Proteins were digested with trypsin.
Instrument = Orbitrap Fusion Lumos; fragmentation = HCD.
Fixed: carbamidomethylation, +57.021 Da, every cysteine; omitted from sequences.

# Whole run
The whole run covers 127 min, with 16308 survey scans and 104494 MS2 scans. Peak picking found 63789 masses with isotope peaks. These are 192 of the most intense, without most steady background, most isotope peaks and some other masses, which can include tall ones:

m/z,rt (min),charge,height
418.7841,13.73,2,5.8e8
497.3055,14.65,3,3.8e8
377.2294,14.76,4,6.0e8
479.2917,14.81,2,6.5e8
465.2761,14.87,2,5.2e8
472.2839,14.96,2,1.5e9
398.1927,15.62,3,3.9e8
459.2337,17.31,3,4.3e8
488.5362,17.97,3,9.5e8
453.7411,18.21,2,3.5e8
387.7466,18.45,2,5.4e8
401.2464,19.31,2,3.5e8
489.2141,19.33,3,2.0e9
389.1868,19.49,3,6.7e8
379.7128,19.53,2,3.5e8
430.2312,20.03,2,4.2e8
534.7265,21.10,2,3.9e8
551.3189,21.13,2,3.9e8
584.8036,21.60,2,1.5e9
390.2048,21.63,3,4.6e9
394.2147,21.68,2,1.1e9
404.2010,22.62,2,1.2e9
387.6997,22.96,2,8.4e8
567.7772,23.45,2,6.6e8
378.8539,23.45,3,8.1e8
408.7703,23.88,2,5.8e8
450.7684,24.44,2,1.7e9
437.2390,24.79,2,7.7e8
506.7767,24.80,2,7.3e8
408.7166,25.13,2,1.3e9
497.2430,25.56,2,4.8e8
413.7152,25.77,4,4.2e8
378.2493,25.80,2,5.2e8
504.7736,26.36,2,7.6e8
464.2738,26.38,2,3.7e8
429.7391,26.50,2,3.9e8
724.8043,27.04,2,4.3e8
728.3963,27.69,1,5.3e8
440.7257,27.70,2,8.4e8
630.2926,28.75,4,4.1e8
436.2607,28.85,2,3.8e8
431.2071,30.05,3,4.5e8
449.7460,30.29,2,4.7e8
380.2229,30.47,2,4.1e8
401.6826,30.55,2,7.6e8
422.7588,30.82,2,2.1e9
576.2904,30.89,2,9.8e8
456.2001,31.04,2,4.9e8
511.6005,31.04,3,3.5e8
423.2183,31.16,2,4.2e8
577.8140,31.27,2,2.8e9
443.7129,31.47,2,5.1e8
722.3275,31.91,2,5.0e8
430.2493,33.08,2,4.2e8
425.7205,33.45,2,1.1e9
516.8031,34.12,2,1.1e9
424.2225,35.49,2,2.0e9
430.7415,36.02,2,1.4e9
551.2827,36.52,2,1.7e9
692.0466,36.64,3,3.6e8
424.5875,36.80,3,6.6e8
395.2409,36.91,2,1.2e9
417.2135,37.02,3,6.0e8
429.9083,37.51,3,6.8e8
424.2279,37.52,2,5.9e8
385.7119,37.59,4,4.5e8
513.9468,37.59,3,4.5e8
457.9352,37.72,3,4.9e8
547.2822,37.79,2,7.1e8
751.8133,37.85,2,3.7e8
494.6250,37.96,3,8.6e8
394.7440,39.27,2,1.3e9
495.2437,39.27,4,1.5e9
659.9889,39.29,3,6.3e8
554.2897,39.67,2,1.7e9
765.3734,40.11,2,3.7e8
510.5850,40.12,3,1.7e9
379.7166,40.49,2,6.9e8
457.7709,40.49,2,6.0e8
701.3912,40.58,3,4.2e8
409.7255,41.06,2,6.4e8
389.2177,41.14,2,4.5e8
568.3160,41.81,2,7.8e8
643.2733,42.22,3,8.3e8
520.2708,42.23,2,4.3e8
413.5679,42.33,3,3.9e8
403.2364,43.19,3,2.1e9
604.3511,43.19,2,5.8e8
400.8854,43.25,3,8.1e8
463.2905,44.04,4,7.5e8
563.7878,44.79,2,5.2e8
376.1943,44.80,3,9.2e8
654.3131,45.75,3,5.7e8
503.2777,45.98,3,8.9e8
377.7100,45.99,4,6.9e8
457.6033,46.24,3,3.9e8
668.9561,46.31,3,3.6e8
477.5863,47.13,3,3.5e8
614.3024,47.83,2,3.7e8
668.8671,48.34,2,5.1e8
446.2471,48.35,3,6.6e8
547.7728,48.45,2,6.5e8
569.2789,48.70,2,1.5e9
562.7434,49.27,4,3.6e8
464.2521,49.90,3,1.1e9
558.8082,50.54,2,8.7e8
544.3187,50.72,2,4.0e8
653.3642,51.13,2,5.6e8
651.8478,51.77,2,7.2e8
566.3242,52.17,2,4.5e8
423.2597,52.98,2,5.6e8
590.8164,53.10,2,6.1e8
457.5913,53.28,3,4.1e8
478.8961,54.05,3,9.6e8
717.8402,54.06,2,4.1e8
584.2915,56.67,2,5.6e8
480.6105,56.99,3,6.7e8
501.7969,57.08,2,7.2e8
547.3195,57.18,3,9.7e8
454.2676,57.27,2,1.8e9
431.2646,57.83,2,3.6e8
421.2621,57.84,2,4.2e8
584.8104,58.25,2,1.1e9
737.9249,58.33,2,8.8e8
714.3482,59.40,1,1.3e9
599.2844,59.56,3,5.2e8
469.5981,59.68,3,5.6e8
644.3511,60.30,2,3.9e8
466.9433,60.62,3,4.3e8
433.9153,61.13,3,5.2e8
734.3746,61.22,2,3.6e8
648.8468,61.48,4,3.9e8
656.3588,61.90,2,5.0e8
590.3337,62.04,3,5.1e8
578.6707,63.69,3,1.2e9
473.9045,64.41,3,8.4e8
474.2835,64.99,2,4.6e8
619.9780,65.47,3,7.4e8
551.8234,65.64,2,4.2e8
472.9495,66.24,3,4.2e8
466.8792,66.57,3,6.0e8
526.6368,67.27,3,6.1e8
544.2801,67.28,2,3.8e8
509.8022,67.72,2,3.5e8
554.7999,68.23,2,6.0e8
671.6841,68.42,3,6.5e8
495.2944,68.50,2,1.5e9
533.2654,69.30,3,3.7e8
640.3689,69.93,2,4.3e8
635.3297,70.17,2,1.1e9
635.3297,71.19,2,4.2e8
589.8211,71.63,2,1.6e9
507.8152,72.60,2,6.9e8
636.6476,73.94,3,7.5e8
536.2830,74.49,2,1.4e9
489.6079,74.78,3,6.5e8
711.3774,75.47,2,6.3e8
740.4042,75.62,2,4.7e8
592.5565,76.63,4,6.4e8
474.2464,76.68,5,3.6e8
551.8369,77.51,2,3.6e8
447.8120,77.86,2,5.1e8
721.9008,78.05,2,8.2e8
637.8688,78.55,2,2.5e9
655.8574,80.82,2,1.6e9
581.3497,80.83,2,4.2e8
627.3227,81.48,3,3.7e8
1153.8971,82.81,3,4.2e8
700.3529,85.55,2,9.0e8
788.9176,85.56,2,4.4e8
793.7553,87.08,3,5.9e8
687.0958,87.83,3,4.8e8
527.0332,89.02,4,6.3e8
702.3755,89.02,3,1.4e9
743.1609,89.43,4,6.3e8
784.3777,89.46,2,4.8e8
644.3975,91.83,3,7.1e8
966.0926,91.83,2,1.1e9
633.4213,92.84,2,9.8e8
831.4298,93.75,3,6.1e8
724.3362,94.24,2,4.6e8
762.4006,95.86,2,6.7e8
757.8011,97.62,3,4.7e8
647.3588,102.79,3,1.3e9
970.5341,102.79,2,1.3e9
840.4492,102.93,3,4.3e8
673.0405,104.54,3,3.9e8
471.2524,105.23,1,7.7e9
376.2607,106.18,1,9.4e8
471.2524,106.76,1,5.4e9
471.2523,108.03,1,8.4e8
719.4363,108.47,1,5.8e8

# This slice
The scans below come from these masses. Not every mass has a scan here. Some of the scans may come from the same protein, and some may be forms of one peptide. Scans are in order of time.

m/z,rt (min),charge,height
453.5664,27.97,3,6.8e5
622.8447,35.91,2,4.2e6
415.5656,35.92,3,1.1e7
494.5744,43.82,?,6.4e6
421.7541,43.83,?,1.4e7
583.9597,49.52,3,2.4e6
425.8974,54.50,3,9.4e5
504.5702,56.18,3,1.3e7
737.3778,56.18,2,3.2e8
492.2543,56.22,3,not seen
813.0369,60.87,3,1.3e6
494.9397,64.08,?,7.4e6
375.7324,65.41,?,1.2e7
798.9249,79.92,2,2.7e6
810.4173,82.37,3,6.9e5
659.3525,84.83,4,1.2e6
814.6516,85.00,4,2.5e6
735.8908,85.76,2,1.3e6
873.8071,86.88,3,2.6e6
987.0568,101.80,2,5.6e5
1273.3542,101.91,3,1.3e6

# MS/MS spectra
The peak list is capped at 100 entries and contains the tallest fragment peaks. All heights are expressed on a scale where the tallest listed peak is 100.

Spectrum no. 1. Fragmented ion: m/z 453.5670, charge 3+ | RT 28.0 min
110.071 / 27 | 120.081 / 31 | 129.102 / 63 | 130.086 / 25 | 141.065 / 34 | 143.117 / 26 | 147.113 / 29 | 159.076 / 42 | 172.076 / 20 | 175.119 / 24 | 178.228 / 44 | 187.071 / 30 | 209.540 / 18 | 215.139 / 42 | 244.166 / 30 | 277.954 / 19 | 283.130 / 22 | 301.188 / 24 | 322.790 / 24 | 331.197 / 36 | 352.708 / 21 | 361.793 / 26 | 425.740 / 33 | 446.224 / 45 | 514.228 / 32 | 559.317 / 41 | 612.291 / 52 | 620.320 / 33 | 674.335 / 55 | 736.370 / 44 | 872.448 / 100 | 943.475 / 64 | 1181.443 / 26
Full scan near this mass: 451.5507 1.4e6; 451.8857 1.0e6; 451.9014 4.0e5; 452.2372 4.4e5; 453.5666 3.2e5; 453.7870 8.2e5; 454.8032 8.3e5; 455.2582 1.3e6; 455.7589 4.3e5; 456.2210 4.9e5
Proposed peptide: ADTKAPTDIDSPK
Match confidence: very strong
Alternatives: n/a
Peak labels:
129.102: y1-18
130.086: y1-17
147.113: y1
159.076: a2
187.071: b2
244.166: y2
301.188: internal TKA
331.197: y3
446.224: y4
559.317: y5
674.335: y6
872.448: y8
943.475: y9

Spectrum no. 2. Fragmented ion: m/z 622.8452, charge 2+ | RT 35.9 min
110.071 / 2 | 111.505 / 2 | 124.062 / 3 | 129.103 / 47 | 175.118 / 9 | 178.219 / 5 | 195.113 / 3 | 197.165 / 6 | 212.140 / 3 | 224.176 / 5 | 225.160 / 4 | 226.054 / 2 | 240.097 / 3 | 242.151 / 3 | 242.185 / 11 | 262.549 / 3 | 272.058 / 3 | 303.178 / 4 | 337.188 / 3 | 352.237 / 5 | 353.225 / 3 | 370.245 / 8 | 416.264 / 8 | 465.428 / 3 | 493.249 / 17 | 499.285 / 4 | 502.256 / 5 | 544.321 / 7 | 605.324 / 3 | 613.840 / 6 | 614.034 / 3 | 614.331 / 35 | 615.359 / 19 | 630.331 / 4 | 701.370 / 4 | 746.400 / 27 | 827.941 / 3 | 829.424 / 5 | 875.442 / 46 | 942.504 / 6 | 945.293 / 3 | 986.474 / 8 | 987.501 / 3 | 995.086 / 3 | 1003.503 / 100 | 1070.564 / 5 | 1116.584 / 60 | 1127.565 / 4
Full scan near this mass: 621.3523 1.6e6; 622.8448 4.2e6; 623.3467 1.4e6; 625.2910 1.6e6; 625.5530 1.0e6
Proposed peptide: KLQEMAQIQR
Match confidence: very strong
Alternatives: n/a
Peak labels:
175.118: y1
224.176: b2-18
225.160: b2-17
242.151: internal LQ
242.185: b2
303.178: y2
352.237: b3-18
353.225: b3-17
370.245: b3
416.264: y3
493.249: y8-18^2+
499.285: b4
502.256: y8^2+
544.321: y4
613.840: parent-18^2+
614.331: parent-17^2+
615.359: y5
630.331: b5
701.370: b6
746.400: y6
829.424: b7
875.442: y7
942.504: b8
986.474: y8-17
1003.503: y8
1070.564: b9
1116.584: y9

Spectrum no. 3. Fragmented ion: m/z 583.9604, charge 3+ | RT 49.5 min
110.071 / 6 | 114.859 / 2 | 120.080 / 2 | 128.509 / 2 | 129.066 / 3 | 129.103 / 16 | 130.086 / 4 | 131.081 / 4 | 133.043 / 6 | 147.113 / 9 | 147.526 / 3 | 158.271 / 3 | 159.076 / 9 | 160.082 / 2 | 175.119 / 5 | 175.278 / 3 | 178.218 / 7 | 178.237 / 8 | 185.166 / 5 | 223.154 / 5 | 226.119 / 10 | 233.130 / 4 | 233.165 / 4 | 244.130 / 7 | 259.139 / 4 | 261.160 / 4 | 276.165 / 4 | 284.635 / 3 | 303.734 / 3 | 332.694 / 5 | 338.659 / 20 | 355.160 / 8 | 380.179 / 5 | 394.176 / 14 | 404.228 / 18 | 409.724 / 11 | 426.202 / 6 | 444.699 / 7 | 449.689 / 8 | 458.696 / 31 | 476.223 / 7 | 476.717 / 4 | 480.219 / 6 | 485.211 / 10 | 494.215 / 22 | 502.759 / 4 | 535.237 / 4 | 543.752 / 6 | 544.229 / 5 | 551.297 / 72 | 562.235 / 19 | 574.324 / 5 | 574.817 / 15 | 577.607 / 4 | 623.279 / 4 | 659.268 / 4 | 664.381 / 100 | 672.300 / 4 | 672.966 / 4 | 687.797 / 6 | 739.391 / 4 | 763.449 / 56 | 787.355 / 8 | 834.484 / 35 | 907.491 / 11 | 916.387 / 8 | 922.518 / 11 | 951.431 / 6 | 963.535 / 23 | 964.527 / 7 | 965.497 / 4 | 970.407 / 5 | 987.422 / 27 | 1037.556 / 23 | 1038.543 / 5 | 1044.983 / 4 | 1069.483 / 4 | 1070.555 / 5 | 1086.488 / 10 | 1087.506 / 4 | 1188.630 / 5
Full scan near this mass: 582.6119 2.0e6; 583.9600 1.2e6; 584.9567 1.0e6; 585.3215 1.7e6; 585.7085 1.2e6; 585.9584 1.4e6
Proposed peptide: TGDKCPQEAVIFQTR
Match confidence: very strong
Alternatives: n/a
Peak labels:
120.080: imm(F)
131.081: a2
133.043: imm(C(cam))
159.076: b2
175.119: y1
226.119: internal PQ
233.165: internal IF-28
244.130: internal DK
259.139: y2-17
261.160: internal IF
276.165: y2
332.694: y5^2+
355.160: internal PQE
394.176: b7^2+
404.228: y3
426.202: internal PQEA
449.689: b8-18^2+
458.696: b8^2+
485.211: b9-18^2+
494.215: b9^2+
535.237: b10-17^2+
543.752: b10^2+
544.229: b5-18
551.297: y4
562.235: b5
664.381: y5
763.449: y6
787.355: b7
834.484: y7
916.387: b8
963.535: y8
970.407: b9-17
987.422: b9
1069.483: b10-17
1086.488: b10
1188.630: y10

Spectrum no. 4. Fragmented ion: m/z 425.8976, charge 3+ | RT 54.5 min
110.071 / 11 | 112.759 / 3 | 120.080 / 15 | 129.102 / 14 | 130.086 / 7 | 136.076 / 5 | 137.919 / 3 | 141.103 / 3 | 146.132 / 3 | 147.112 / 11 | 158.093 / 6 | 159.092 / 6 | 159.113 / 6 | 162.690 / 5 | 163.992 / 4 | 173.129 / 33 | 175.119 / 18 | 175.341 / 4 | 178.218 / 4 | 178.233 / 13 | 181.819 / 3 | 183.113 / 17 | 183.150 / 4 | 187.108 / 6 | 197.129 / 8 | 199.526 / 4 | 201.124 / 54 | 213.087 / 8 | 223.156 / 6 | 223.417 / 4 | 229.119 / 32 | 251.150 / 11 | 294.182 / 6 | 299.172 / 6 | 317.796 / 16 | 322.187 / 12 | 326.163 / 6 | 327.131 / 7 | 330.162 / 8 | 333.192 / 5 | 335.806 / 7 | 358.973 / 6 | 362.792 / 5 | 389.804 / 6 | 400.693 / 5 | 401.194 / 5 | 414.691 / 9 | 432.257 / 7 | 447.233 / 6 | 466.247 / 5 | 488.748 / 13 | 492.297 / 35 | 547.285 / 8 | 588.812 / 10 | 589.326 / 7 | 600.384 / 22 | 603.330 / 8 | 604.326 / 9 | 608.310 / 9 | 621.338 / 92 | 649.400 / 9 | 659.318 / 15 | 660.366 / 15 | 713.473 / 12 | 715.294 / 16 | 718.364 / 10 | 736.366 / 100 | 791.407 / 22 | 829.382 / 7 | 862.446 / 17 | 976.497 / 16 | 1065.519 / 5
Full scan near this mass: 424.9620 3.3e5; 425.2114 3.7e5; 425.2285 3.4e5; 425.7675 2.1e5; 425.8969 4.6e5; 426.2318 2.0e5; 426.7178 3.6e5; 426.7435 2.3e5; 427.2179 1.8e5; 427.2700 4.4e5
Proposed peptide: VSLNAMLDREK
Match confidence: very strong
Alternatives: n/a
Peak labels:
129.102: y1-18
130.086: y1-17
147.112: y1
159.113: a2
187.108: b2
432.257: y3
488.748: y8^2+
547.285: y4
588.812: y10^2+
660.366: y5
791.407: y6
862.446: y7
976.497: y8

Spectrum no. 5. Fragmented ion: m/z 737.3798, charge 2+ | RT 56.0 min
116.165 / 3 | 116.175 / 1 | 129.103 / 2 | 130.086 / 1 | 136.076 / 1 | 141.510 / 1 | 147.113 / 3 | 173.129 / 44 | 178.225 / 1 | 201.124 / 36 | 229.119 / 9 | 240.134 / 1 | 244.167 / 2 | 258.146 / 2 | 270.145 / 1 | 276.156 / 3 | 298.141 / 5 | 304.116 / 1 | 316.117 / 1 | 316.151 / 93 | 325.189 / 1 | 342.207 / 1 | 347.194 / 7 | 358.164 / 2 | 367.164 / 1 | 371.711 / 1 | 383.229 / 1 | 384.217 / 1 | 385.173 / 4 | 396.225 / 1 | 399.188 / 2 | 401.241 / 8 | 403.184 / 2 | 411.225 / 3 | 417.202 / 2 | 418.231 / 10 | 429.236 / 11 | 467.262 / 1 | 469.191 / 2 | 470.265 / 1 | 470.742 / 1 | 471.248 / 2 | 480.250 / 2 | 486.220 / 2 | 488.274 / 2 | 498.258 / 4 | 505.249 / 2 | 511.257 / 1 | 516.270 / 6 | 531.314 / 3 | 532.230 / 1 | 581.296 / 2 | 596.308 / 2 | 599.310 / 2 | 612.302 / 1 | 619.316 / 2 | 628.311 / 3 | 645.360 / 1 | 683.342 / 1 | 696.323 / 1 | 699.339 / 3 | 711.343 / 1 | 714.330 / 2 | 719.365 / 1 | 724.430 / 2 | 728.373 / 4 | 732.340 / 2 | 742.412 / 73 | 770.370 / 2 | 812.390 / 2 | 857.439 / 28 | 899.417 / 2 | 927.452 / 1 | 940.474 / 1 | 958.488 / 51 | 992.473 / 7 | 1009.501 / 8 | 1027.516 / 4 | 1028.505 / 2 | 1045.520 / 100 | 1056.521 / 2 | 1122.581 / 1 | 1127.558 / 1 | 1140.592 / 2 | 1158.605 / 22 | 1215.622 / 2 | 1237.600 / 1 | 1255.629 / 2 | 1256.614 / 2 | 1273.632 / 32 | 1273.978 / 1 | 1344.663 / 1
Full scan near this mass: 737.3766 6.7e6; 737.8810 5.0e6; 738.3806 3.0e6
Proposed peptide: SLDLSTDPNLAAEK
Match confidence: very strong
Alternatives: n/a
Peak labels:
129.103: y1-18
130.086: y1-17
147.113: y1
173.129: a2
201.124: b2
229.119: internal LD
258.146: y2-18
276.156: y2
298.141: b3-18
304.116: internal STD
316.151: b3
325.189: internal PNL
347.194: y3
371.711: y7^2+
396.225: internal PNLA
401.241: a4
411.225: b4-18
417.202: internal DLST
418.231: y4
429.236: b4
467.262: internal PNLAA
470.742: y9-18^2+
488.274: a5
498.258: b5-18
516.270: b5
531.314: y5
596.308: internal PNLAAE
599.310: b6-18
628.311: y12-18^2+
645.360: y6
714.330: b7-18
728.373: parent-18^2+
732.340: b7
742.412: y7
857.439: y8
940.474: y9-18
958.488: y9
1027.516: y10-18
1045.520: y10
1056.521: b10
1127.558: b11
1140.592: y11-18
1158.605: y11
1255.629: y12-18
1256.614: y12-17
1273.632: y12

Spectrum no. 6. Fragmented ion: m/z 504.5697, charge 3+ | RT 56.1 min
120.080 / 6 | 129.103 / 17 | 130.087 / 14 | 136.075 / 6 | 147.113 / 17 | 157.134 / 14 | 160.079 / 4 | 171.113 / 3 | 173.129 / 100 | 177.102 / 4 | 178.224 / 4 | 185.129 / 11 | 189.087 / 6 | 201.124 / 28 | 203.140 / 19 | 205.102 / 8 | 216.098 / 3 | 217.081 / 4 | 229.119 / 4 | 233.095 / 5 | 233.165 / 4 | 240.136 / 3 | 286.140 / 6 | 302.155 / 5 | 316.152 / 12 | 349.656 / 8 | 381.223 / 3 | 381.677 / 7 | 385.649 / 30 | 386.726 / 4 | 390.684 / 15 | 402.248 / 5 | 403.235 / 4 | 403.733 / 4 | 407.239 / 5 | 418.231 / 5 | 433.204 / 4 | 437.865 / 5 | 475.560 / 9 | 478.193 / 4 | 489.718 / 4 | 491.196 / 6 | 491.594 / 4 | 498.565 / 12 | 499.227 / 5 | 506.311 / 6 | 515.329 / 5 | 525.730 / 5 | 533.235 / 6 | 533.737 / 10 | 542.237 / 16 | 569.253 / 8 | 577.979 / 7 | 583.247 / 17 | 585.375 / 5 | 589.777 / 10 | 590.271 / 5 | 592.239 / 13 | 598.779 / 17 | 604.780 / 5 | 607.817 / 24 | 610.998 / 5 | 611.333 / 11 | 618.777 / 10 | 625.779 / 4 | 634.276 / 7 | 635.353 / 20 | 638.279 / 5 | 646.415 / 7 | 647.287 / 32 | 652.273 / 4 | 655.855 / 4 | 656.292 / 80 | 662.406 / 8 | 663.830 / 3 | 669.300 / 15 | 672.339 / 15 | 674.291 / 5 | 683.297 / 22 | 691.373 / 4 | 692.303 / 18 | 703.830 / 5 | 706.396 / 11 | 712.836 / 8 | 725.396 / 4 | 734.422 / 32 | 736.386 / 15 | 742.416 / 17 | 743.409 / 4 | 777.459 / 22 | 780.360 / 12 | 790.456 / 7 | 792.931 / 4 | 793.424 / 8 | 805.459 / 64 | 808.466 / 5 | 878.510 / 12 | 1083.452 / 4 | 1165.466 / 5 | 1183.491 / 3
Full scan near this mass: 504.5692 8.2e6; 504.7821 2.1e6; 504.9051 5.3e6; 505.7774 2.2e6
Proposed peptide: no reliable match

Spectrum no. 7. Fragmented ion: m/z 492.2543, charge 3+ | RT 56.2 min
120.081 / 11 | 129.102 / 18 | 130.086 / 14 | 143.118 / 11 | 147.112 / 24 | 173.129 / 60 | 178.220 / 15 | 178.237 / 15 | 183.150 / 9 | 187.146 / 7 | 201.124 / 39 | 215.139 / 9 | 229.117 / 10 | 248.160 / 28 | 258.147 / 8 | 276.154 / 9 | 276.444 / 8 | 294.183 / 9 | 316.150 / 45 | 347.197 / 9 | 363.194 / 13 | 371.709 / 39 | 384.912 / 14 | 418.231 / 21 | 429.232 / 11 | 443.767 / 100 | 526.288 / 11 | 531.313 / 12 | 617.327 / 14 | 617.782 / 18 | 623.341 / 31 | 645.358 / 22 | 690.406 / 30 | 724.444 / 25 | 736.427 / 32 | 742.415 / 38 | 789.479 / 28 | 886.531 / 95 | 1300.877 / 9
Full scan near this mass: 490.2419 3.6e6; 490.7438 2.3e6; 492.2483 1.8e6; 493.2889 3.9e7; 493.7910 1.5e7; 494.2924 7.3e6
Proposed peptide: SLDLSTDPNLAAEK selected as M+1
Match confidence: very strong
Alternatives: n/a
Peak labels:
129.102: y1-18
130.086: y1-17
147.112: y1
173.129: a2
201.124: b2
258.147: y2-18
276.154: y2
316.150: b3
347.197: y3
363.194: y7-17^2+
371.709: y7^2+
418.231: y4
429.232: b4
531.313: y5
645.358: y6
742.415: y7

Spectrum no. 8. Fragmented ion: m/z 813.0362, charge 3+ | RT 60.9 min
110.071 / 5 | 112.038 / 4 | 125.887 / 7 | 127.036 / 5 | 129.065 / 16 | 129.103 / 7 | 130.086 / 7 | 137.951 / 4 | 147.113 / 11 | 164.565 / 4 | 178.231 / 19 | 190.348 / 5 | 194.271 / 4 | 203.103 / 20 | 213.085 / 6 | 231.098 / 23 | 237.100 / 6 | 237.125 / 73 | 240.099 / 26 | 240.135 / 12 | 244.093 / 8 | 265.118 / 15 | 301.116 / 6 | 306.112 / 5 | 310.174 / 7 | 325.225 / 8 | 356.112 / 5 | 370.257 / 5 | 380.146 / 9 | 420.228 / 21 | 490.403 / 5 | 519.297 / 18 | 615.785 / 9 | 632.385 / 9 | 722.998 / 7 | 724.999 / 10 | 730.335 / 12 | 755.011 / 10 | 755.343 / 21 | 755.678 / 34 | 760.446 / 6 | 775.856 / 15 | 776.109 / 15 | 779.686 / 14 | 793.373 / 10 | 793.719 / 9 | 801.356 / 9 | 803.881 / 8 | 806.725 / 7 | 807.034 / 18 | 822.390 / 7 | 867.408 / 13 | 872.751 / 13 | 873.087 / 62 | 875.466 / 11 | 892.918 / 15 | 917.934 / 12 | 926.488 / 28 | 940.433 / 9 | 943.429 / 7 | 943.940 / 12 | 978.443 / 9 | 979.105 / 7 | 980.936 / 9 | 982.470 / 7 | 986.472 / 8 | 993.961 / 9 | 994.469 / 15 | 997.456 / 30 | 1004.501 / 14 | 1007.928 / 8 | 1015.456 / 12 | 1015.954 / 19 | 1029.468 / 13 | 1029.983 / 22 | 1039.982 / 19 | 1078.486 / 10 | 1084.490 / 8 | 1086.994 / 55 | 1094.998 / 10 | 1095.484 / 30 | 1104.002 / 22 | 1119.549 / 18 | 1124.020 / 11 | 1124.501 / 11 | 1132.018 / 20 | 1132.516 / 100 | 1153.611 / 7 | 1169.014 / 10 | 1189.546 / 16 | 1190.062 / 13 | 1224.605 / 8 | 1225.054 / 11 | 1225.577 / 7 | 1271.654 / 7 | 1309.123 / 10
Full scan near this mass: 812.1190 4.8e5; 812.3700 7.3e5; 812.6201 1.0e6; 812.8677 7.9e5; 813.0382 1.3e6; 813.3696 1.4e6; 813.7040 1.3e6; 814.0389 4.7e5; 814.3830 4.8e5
Proposed peptide: TEQDETGKWNEDEDQIVCLK
Match confidence: very strong
Alternatives: n/a
Peak labels:
129.103: y1-18
130.086: y1-17
147.113: y1
203.103: a2
213.085: b2-18
231.098: b2
420.228: y3
519.297: y4
615.785: y10-18^2+
632.385: y5
760.446: y6
807.034: parent-18^3+
867.408: y14^2+
875.466: y7
917.934: y15^2+
982.470: y16^2+
1004.501: y8
1039.982: y17^2+
1094.998: y18-18^2+
1095.484: y18-17^2+
1104.002: y18^2+
1119.549: y9

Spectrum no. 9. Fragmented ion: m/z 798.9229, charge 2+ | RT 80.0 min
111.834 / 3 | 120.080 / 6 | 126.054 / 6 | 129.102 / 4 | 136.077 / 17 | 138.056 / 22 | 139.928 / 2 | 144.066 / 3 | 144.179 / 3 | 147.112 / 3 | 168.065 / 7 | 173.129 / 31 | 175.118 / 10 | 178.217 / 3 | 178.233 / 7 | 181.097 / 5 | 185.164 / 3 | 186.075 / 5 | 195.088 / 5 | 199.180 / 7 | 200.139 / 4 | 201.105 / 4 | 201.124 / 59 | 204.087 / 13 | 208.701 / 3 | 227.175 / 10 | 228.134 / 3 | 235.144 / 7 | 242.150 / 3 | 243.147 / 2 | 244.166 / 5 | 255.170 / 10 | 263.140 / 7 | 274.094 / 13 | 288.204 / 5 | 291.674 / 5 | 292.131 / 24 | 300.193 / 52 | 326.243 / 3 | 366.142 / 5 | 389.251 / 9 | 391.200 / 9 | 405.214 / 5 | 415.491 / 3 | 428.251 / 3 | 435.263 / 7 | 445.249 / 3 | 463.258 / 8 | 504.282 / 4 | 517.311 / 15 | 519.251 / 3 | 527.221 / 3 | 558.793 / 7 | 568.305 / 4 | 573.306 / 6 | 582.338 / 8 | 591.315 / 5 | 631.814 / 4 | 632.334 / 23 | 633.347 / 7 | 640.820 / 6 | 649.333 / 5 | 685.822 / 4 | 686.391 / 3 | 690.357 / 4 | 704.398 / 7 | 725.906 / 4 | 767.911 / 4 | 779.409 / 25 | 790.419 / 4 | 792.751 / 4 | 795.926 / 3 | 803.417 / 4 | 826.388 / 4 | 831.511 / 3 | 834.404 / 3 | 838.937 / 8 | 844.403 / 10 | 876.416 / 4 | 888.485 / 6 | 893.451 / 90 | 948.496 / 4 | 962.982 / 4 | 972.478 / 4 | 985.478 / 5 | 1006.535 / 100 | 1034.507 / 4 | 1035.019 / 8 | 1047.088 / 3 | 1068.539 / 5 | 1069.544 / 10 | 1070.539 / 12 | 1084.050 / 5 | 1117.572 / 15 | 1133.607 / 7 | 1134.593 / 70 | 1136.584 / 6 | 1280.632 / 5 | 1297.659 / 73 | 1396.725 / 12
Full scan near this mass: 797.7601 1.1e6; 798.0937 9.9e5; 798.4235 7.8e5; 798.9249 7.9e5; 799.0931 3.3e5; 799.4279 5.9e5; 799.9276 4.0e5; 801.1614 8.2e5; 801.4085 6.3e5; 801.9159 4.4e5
Proposed peptide: SLVYQLNFDQTLR
Match confidence: very strong
Alternatives: n/a
Peak labels:
120.080: imm(F)
136.077: imm(Y)
173.129: a2
175.118: y1
200.139: internal LN-28
201.124: b2
228.134: internal LN
235.144: internal VY-28
242.150: internal QL
263.140: internal VY
288.204: y2
292.131: internal YQ
300.193: b3
389.251: y3
391.200: internal VYQ
405.214: internal YQL
435.263: a4
445.249: b4-18
463.258: b4
504.282: internal LVYQ
517.311: y4
558.793: y9-18^2+
573.306: b5-18
591.315: b5
632.334: y5
640.820: y10-17^2+
649.333: y10^2+
686.391: b6-18
690.357: y11-17^2+
704.398: b6
779.409: y6
790.419: parent-17^2+
876.416: y7-17
893.451: y7
1006.535: y8
1117.572: y9-17
1134.593: y9
1280.632: y10-17
1297.659: y10
1396.725: y11

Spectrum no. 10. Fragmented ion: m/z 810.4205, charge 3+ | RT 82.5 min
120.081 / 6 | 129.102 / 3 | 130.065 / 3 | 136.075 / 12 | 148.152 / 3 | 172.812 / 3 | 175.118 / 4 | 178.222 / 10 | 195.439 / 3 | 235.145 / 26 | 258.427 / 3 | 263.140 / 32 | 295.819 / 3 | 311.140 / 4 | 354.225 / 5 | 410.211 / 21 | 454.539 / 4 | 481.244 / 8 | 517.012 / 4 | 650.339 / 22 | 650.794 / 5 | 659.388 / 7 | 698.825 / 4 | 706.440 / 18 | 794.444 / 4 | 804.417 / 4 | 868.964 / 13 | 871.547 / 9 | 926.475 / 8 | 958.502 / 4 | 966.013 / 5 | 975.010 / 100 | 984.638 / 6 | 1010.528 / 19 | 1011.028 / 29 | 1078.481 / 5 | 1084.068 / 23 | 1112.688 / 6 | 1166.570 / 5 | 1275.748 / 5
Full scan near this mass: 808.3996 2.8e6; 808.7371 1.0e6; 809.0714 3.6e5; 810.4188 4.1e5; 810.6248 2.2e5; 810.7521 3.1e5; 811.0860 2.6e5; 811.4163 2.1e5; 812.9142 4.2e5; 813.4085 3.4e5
Proposed peptide: VYFAPDGSSTEYGAILVEINKR
Match confidence: very strong
Alternatives: n/a
Peak labels:
120.081: imm(F)
136.075: imm(Y)
175.118: y1
235.145: a2
263.140: b2
311.140: internal YF
410.211: b3
481.244: b4
659.388: y5
804.417: parent-18^3+
868.964: y16^2+
871.547: y7
926.475: y17^2+
966.013: y18-18^2+
975.010: y18^2+
984.638: y8
1010.528: y19^2+
1011.028: y19^2+ 13C
1084.068: y20^2+
1112.688: y10
1275.748: y11

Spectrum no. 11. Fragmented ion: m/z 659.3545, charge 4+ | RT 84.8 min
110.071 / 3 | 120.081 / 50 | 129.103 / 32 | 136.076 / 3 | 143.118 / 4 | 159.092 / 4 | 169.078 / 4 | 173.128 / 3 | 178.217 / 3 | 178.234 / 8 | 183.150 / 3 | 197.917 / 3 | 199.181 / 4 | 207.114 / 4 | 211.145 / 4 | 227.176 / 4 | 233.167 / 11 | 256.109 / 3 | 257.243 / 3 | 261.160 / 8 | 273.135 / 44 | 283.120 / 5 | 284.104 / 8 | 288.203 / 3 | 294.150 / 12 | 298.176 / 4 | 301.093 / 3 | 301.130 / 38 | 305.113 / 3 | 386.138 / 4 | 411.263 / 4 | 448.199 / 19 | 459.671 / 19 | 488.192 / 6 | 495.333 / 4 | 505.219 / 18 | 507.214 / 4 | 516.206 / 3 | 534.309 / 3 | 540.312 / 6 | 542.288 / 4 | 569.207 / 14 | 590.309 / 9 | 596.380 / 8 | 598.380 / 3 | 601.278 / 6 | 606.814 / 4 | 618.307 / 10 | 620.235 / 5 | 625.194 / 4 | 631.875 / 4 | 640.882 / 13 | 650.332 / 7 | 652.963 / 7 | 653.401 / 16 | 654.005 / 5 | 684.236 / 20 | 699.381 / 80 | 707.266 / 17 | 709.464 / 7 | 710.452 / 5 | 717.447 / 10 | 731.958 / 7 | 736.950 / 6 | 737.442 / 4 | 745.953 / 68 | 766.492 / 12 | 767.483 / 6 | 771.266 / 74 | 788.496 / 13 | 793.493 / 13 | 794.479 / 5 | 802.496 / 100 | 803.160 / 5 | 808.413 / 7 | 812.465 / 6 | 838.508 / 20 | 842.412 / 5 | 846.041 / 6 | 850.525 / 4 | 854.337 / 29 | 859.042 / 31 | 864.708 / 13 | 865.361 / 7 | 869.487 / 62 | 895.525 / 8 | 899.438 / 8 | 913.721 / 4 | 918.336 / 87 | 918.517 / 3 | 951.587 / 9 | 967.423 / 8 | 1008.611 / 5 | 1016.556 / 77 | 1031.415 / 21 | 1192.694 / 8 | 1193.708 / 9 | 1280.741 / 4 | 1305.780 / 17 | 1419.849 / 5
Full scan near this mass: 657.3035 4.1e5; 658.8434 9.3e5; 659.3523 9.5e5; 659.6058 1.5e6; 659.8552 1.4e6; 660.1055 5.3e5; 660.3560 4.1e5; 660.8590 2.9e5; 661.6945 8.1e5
Proposed peptide: GIKPVTLELGGKSPLIIFSDCDM(+15.99)K
Match confidence: very strong
Alternatives: n/a
Peak labels:
120.081: imm(F)
129.103: y1-18
143.118: a2
183.150: internal PL-28
199.181: internal LI-28
211.145: internal PL
227.176: internal LI
233.167: internal IF-28
261.160: internal IF
294.150: y2
298.176: internal PVT
386.138: y6^2+
411.263: internal PVTL
459.671: y7^2+
495.333: b5
507.214: y8-18^2+
516.206: y8^2+
569.207: y4
596.380: b6
620.235: y5-64
631.875: b13-18^2+
640.882: b13^2+
684.236: y5
707.266: y6-64
709.464: b7
736.950: b15-18^2+
737.442: b15-17^2+
745.953: b15^2+
771.266: y6
793.493: b16-18^2+
802.496: b16^2+
838.508: b8
842.412: y15^2+
850.525: b17-17^2+
854.337: y7-64
859.042: b17^2+
918.336: y7
951.587: b9
967.423: y8-64
1008.611: b10
1031.415: y8

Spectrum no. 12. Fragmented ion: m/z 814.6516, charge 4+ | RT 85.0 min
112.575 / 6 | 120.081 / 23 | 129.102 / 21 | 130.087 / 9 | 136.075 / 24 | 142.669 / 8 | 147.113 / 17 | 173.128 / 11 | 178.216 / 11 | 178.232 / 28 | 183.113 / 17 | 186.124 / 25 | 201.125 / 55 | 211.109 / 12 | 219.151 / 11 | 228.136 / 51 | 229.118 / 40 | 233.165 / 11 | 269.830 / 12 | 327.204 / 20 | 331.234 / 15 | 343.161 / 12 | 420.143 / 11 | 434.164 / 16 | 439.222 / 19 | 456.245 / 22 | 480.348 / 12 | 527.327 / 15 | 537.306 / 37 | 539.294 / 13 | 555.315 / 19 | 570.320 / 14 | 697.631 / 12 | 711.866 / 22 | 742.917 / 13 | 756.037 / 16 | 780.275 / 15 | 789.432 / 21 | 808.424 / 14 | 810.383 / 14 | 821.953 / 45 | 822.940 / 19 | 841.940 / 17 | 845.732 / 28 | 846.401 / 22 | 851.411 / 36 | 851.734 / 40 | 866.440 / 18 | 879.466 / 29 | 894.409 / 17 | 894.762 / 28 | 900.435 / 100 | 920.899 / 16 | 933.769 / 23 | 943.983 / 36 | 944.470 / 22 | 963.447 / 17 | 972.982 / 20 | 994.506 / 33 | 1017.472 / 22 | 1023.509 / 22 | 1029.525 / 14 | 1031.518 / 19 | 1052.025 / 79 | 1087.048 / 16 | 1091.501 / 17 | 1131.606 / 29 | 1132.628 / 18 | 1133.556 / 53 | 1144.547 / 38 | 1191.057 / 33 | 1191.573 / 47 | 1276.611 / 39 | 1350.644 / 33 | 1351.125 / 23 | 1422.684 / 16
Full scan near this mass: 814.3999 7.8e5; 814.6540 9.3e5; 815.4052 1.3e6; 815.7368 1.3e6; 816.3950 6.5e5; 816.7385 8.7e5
Proposed peptide: EVLNVFGNDYDTEDGTGVRDYIHVVDLAK selected as M+2
Match confidence: very strong
Alternatives: n/a
Peak labels:
120.081: imm(F)
129.102: y1-18
130.087: y1-17
136.075: imm(Y)
147.113: y1
201.125: a2
211.109: b2-18
228.136: internal LN
229.118: b2
327.204: internal VLN
331.234: y3
439.222: b4-17
456.245: b4
527.327: y5-18
537.306: b5-18
555.315: b5
742.917: y13^2+
756.037: y20^3+
821.953: y15^2+
851.411: y23^3+
879.466: y16^2+
900.435: y24^3+
943.983: y17^2+
994.506: y18^2+
1052.025: y19^2+
1133.556: y20^2+
1191.057: y21^2+
1276.611: y23^2+

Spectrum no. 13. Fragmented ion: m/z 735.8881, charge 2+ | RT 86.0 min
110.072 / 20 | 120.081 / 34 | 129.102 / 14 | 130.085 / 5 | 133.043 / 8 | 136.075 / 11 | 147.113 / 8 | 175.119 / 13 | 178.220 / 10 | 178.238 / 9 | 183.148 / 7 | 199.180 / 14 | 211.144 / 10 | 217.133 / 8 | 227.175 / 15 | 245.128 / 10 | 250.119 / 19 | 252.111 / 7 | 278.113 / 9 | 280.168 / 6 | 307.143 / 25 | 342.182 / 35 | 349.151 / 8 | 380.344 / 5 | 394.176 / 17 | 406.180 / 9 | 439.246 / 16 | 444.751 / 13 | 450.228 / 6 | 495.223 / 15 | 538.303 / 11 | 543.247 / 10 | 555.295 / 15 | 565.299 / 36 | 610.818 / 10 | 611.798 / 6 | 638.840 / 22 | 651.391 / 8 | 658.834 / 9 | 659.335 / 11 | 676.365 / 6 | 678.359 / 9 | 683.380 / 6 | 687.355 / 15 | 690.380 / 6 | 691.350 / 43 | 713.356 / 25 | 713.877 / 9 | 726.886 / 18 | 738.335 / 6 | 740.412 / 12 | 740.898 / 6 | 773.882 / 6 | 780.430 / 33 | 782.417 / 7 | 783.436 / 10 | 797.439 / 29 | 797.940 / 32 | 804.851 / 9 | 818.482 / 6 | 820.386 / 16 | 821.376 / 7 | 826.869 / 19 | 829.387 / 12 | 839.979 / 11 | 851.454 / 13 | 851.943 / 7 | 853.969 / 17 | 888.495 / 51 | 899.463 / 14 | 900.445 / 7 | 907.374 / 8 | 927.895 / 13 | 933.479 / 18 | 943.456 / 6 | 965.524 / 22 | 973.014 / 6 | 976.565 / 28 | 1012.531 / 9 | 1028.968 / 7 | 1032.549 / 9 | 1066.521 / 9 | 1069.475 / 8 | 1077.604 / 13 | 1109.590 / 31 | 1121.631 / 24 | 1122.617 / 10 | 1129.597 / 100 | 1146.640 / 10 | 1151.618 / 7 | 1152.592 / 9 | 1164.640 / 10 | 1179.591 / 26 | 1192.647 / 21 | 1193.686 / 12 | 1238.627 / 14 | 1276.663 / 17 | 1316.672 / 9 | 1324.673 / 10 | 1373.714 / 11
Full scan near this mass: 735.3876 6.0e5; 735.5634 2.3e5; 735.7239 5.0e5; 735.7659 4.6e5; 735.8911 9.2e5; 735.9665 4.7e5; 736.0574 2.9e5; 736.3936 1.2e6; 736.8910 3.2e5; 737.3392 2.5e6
Proposed peptide: PPFPVLEPVTSCK
Match confidence: very strong
Alternatives: n/a
Peak labels:
120.081: imm(F)
129.102: y1-18
130.085: y1-17
133.043: imm(C(cam))
147.113: y1
307.143: y2
342.182: b3
394.176: y3
495.223: y4
538.303: b5
565.299: y10^2+
638.840: y11^2+
651.391: b6
678.359: y12-18^2+
683.380: internal PFPVLE
687.355: y12^2+
691.350: y6
726.886: parent-18^2+
780.430: b7
820.386: y7
933.479: y8
976.565: b9
1032.549: y9
1077.604: b10
1129.597: y10
1146.640: b11-18
1164.640: b11
1276.663: y11
1324.673: b12
1373.714: y12

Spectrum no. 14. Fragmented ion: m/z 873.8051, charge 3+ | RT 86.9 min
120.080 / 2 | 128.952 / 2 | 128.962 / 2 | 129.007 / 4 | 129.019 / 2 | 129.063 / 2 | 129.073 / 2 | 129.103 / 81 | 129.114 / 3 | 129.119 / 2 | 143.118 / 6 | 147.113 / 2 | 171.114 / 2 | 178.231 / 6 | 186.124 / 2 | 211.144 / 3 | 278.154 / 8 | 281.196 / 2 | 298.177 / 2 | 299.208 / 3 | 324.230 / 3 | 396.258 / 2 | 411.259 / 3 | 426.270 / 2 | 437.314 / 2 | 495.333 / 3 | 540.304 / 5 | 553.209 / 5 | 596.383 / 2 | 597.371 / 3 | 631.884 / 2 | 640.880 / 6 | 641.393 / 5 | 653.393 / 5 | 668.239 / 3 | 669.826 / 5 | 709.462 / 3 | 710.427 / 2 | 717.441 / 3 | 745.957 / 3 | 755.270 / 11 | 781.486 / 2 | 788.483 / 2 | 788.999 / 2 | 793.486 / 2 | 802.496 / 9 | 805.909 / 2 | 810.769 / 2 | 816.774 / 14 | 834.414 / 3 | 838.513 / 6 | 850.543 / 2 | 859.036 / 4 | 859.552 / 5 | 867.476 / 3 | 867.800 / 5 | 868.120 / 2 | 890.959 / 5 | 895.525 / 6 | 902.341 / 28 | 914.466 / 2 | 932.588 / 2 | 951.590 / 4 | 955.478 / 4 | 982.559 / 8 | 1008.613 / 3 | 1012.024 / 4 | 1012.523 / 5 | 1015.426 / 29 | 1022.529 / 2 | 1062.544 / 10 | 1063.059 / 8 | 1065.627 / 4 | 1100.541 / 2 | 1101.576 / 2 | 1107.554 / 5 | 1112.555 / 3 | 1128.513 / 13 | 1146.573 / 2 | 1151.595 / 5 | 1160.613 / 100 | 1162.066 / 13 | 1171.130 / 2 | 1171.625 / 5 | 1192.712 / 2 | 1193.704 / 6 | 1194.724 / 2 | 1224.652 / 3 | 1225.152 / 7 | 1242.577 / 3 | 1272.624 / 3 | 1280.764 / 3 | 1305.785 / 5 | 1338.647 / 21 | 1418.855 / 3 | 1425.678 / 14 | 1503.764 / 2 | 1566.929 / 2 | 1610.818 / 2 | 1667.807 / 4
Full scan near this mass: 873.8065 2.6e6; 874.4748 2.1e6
Proposed peptide: GIKPVTLELGGKSPLIIFSDCDMK selected as M+1
Match confidence: very strong
Alternatives: n/a
Peak labels:
120.080: imm(F)
129.103: y1-18
143.118: a2
147.113: y1
171.114: b2
186.124: internal GK
211.144: internal PL
278.154: y2
281.196: b3-18
298.177: internal PVT
299.208: b3
324.230: internal PLI
396.258: b4
411.259: internal PVTL
426.270: internal KPVT
437.314: internal PLII
495.333: b5
540.304: internal PVTLE
553.209: y4
596.383: b6
597.371: b12^2+
631.884: b13-18^2+
640.880: b13^2+
653.393: internal PVTLEL
668.239: y5
669.826: y11^2+
709.462: b7
745.957: b15^2+
755.270: y6
793.486: b16-18^2+
802.496: b16^2+
805.909: y14^2+
816.774: y22^3+
834.414: y15^2+
838.513: b8
859.036: b17^2+
867.476: parent-18^3+
867.800: parent-17^3+
890.959: y16^2+
902.341: y7
951.590: b9
955.478: y17^2+
1008.613: b10
1012.024: y18^2+
1012.523: y18^2+ 13C
1015.426: y8
1062.544: y19^2+
1065.627: b11
1128.513: y9
1151.595: y21-18^2+
1160.613: y21^2+
1171.130: b22^2+
1171.625: b22^2+ 13C
1224.652: y22^2+
1225.152: y22^2+ 13C
1280.764: b13
1338.647: y11
1425.678: y12
1610.818: y14
1667.807: y15

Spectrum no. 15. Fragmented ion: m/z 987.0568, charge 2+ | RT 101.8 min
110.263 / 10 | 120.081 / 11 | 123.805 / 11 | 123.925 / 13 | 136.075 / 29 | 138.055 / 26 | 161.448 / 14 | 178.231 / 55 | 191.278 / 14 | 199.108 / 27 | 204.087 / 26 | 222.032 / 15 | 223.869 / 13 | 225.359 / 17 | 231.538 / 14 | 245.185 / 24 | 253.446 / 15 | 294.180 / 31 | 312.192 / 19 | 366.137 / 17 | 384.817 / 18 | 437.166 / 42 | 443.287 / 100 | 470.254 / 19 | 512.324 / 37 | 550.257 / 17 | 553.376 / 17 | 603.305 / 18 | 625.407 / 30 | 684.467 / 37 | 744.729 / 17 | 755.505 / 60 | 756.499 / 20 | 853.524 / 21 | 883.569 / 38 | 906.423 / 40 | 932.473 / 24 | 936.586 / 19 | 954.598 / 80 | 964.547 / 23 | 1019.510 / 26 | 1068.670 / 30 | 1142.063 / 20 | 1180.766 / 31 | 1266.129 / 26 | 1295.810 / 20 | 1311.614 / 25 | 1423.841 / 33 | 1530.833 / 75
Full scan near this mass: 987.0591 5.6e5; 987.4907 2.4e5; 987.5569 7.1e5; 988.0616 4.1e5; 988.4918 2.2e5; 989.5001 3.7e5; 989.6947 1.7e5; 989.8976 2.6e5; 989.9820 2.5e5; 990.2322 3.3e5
Proposed peptide: ASYDLQDLLAQAKLPTLL
Match confidence: very strong
Alternatives: n/a
Peak labels:
136.075: imm(Y)
199.108: internal PT
245.185: y2
294.180: internal LPT-18
312.192: internal LPT
437.166: b4
443.287: y4
550.257: b5
684.467: y6
755.505: y7
883.569: y8
906.423: b8
936.586: y9-18
954.598: y9
1019.510: b9
1180.766: y11
1295.810: y12
1423.841: y13
1530.833: b14

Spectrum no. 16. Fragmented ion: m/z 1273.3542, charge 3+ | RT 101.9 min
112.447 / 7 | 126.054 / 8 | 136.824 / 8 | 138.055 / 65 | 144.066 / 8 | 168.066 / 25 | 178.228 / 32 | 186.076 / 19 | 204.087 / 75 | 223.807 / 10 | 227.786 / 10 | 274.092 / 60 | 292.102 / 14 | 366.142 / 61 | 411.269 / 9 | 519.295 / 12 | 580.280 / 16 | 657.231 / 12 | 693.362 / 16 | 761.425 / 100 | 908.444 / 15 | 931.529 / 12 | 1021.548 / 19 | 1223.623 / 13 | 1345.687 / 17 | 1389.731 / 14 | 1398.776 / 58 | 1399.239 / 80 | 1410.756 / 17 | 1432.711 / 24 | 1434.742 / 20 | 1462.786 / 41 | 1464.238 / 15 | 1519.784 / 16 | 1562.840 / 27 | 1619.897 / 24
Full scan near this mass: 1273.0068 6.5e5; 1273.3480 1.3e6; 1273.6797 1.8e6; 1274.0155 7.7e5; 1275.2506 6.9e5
Proposed peptide: FIDGFISLGAPWGGTIKPMLVLASGDNQGIPVMSSIK selected as M+1
Match confidence: strong
Alternatives: n/a
Peak labels:
580.280: b5
693.362: b6
761.425: y7
931.529: y9
1021.548: b10
1345.687: y13
1389.731: y27-18^2+
1398.776: y27^2+
1432.711: y14
1434.742: b28-18^2+
1462.786: y29^2+
1519.784: b15
1562.840: y31^2+

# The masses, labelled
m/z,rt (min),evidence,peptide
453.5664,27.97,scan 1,ADTKAPTDIDSPK
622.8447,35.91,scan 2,KLQEMAQIQR
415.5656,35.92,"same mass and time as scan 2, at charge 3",KLQEMAQIQR
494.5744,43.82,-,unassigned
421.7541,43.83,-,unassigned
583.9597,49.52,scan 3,TGDKCPQEAVIFQTR
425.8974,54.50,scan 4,VSLNAMLDREK
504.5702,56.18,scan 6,unassigned
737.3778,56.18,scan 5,SLDLSTDPNLAAEK
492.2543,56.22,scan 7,SLDLSTDPNLAAEK selected as M+1
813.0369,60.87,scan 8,TEQDETGKWNEDEDQIVCLK
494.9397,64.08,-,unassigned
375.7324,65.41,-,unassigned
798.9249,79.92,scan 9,SLVYQLNFDQTLR
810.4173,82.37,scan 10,VYFAPDGSSTEYGAILVEINKR
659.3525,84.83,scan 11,GIKPVTLELGGKSPLIIFSDCDM(+15.99)K
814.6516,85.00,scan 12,EVLNVFGNDYDTEDGTGVRDYIHVVDLAK selected as M+2
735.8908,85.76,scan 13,PPFPVLEPVTSCK
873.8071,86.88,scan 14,GIKPVTLELGGKSPLIIFSDCDMK selected as M+1
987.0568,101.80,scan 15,ASYDLQDLLAQAKLPTLL
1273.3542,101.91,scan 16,FIDGFISLGAPWGGTIKPMLVLASGDNQGIPVMSSIK selected as M+1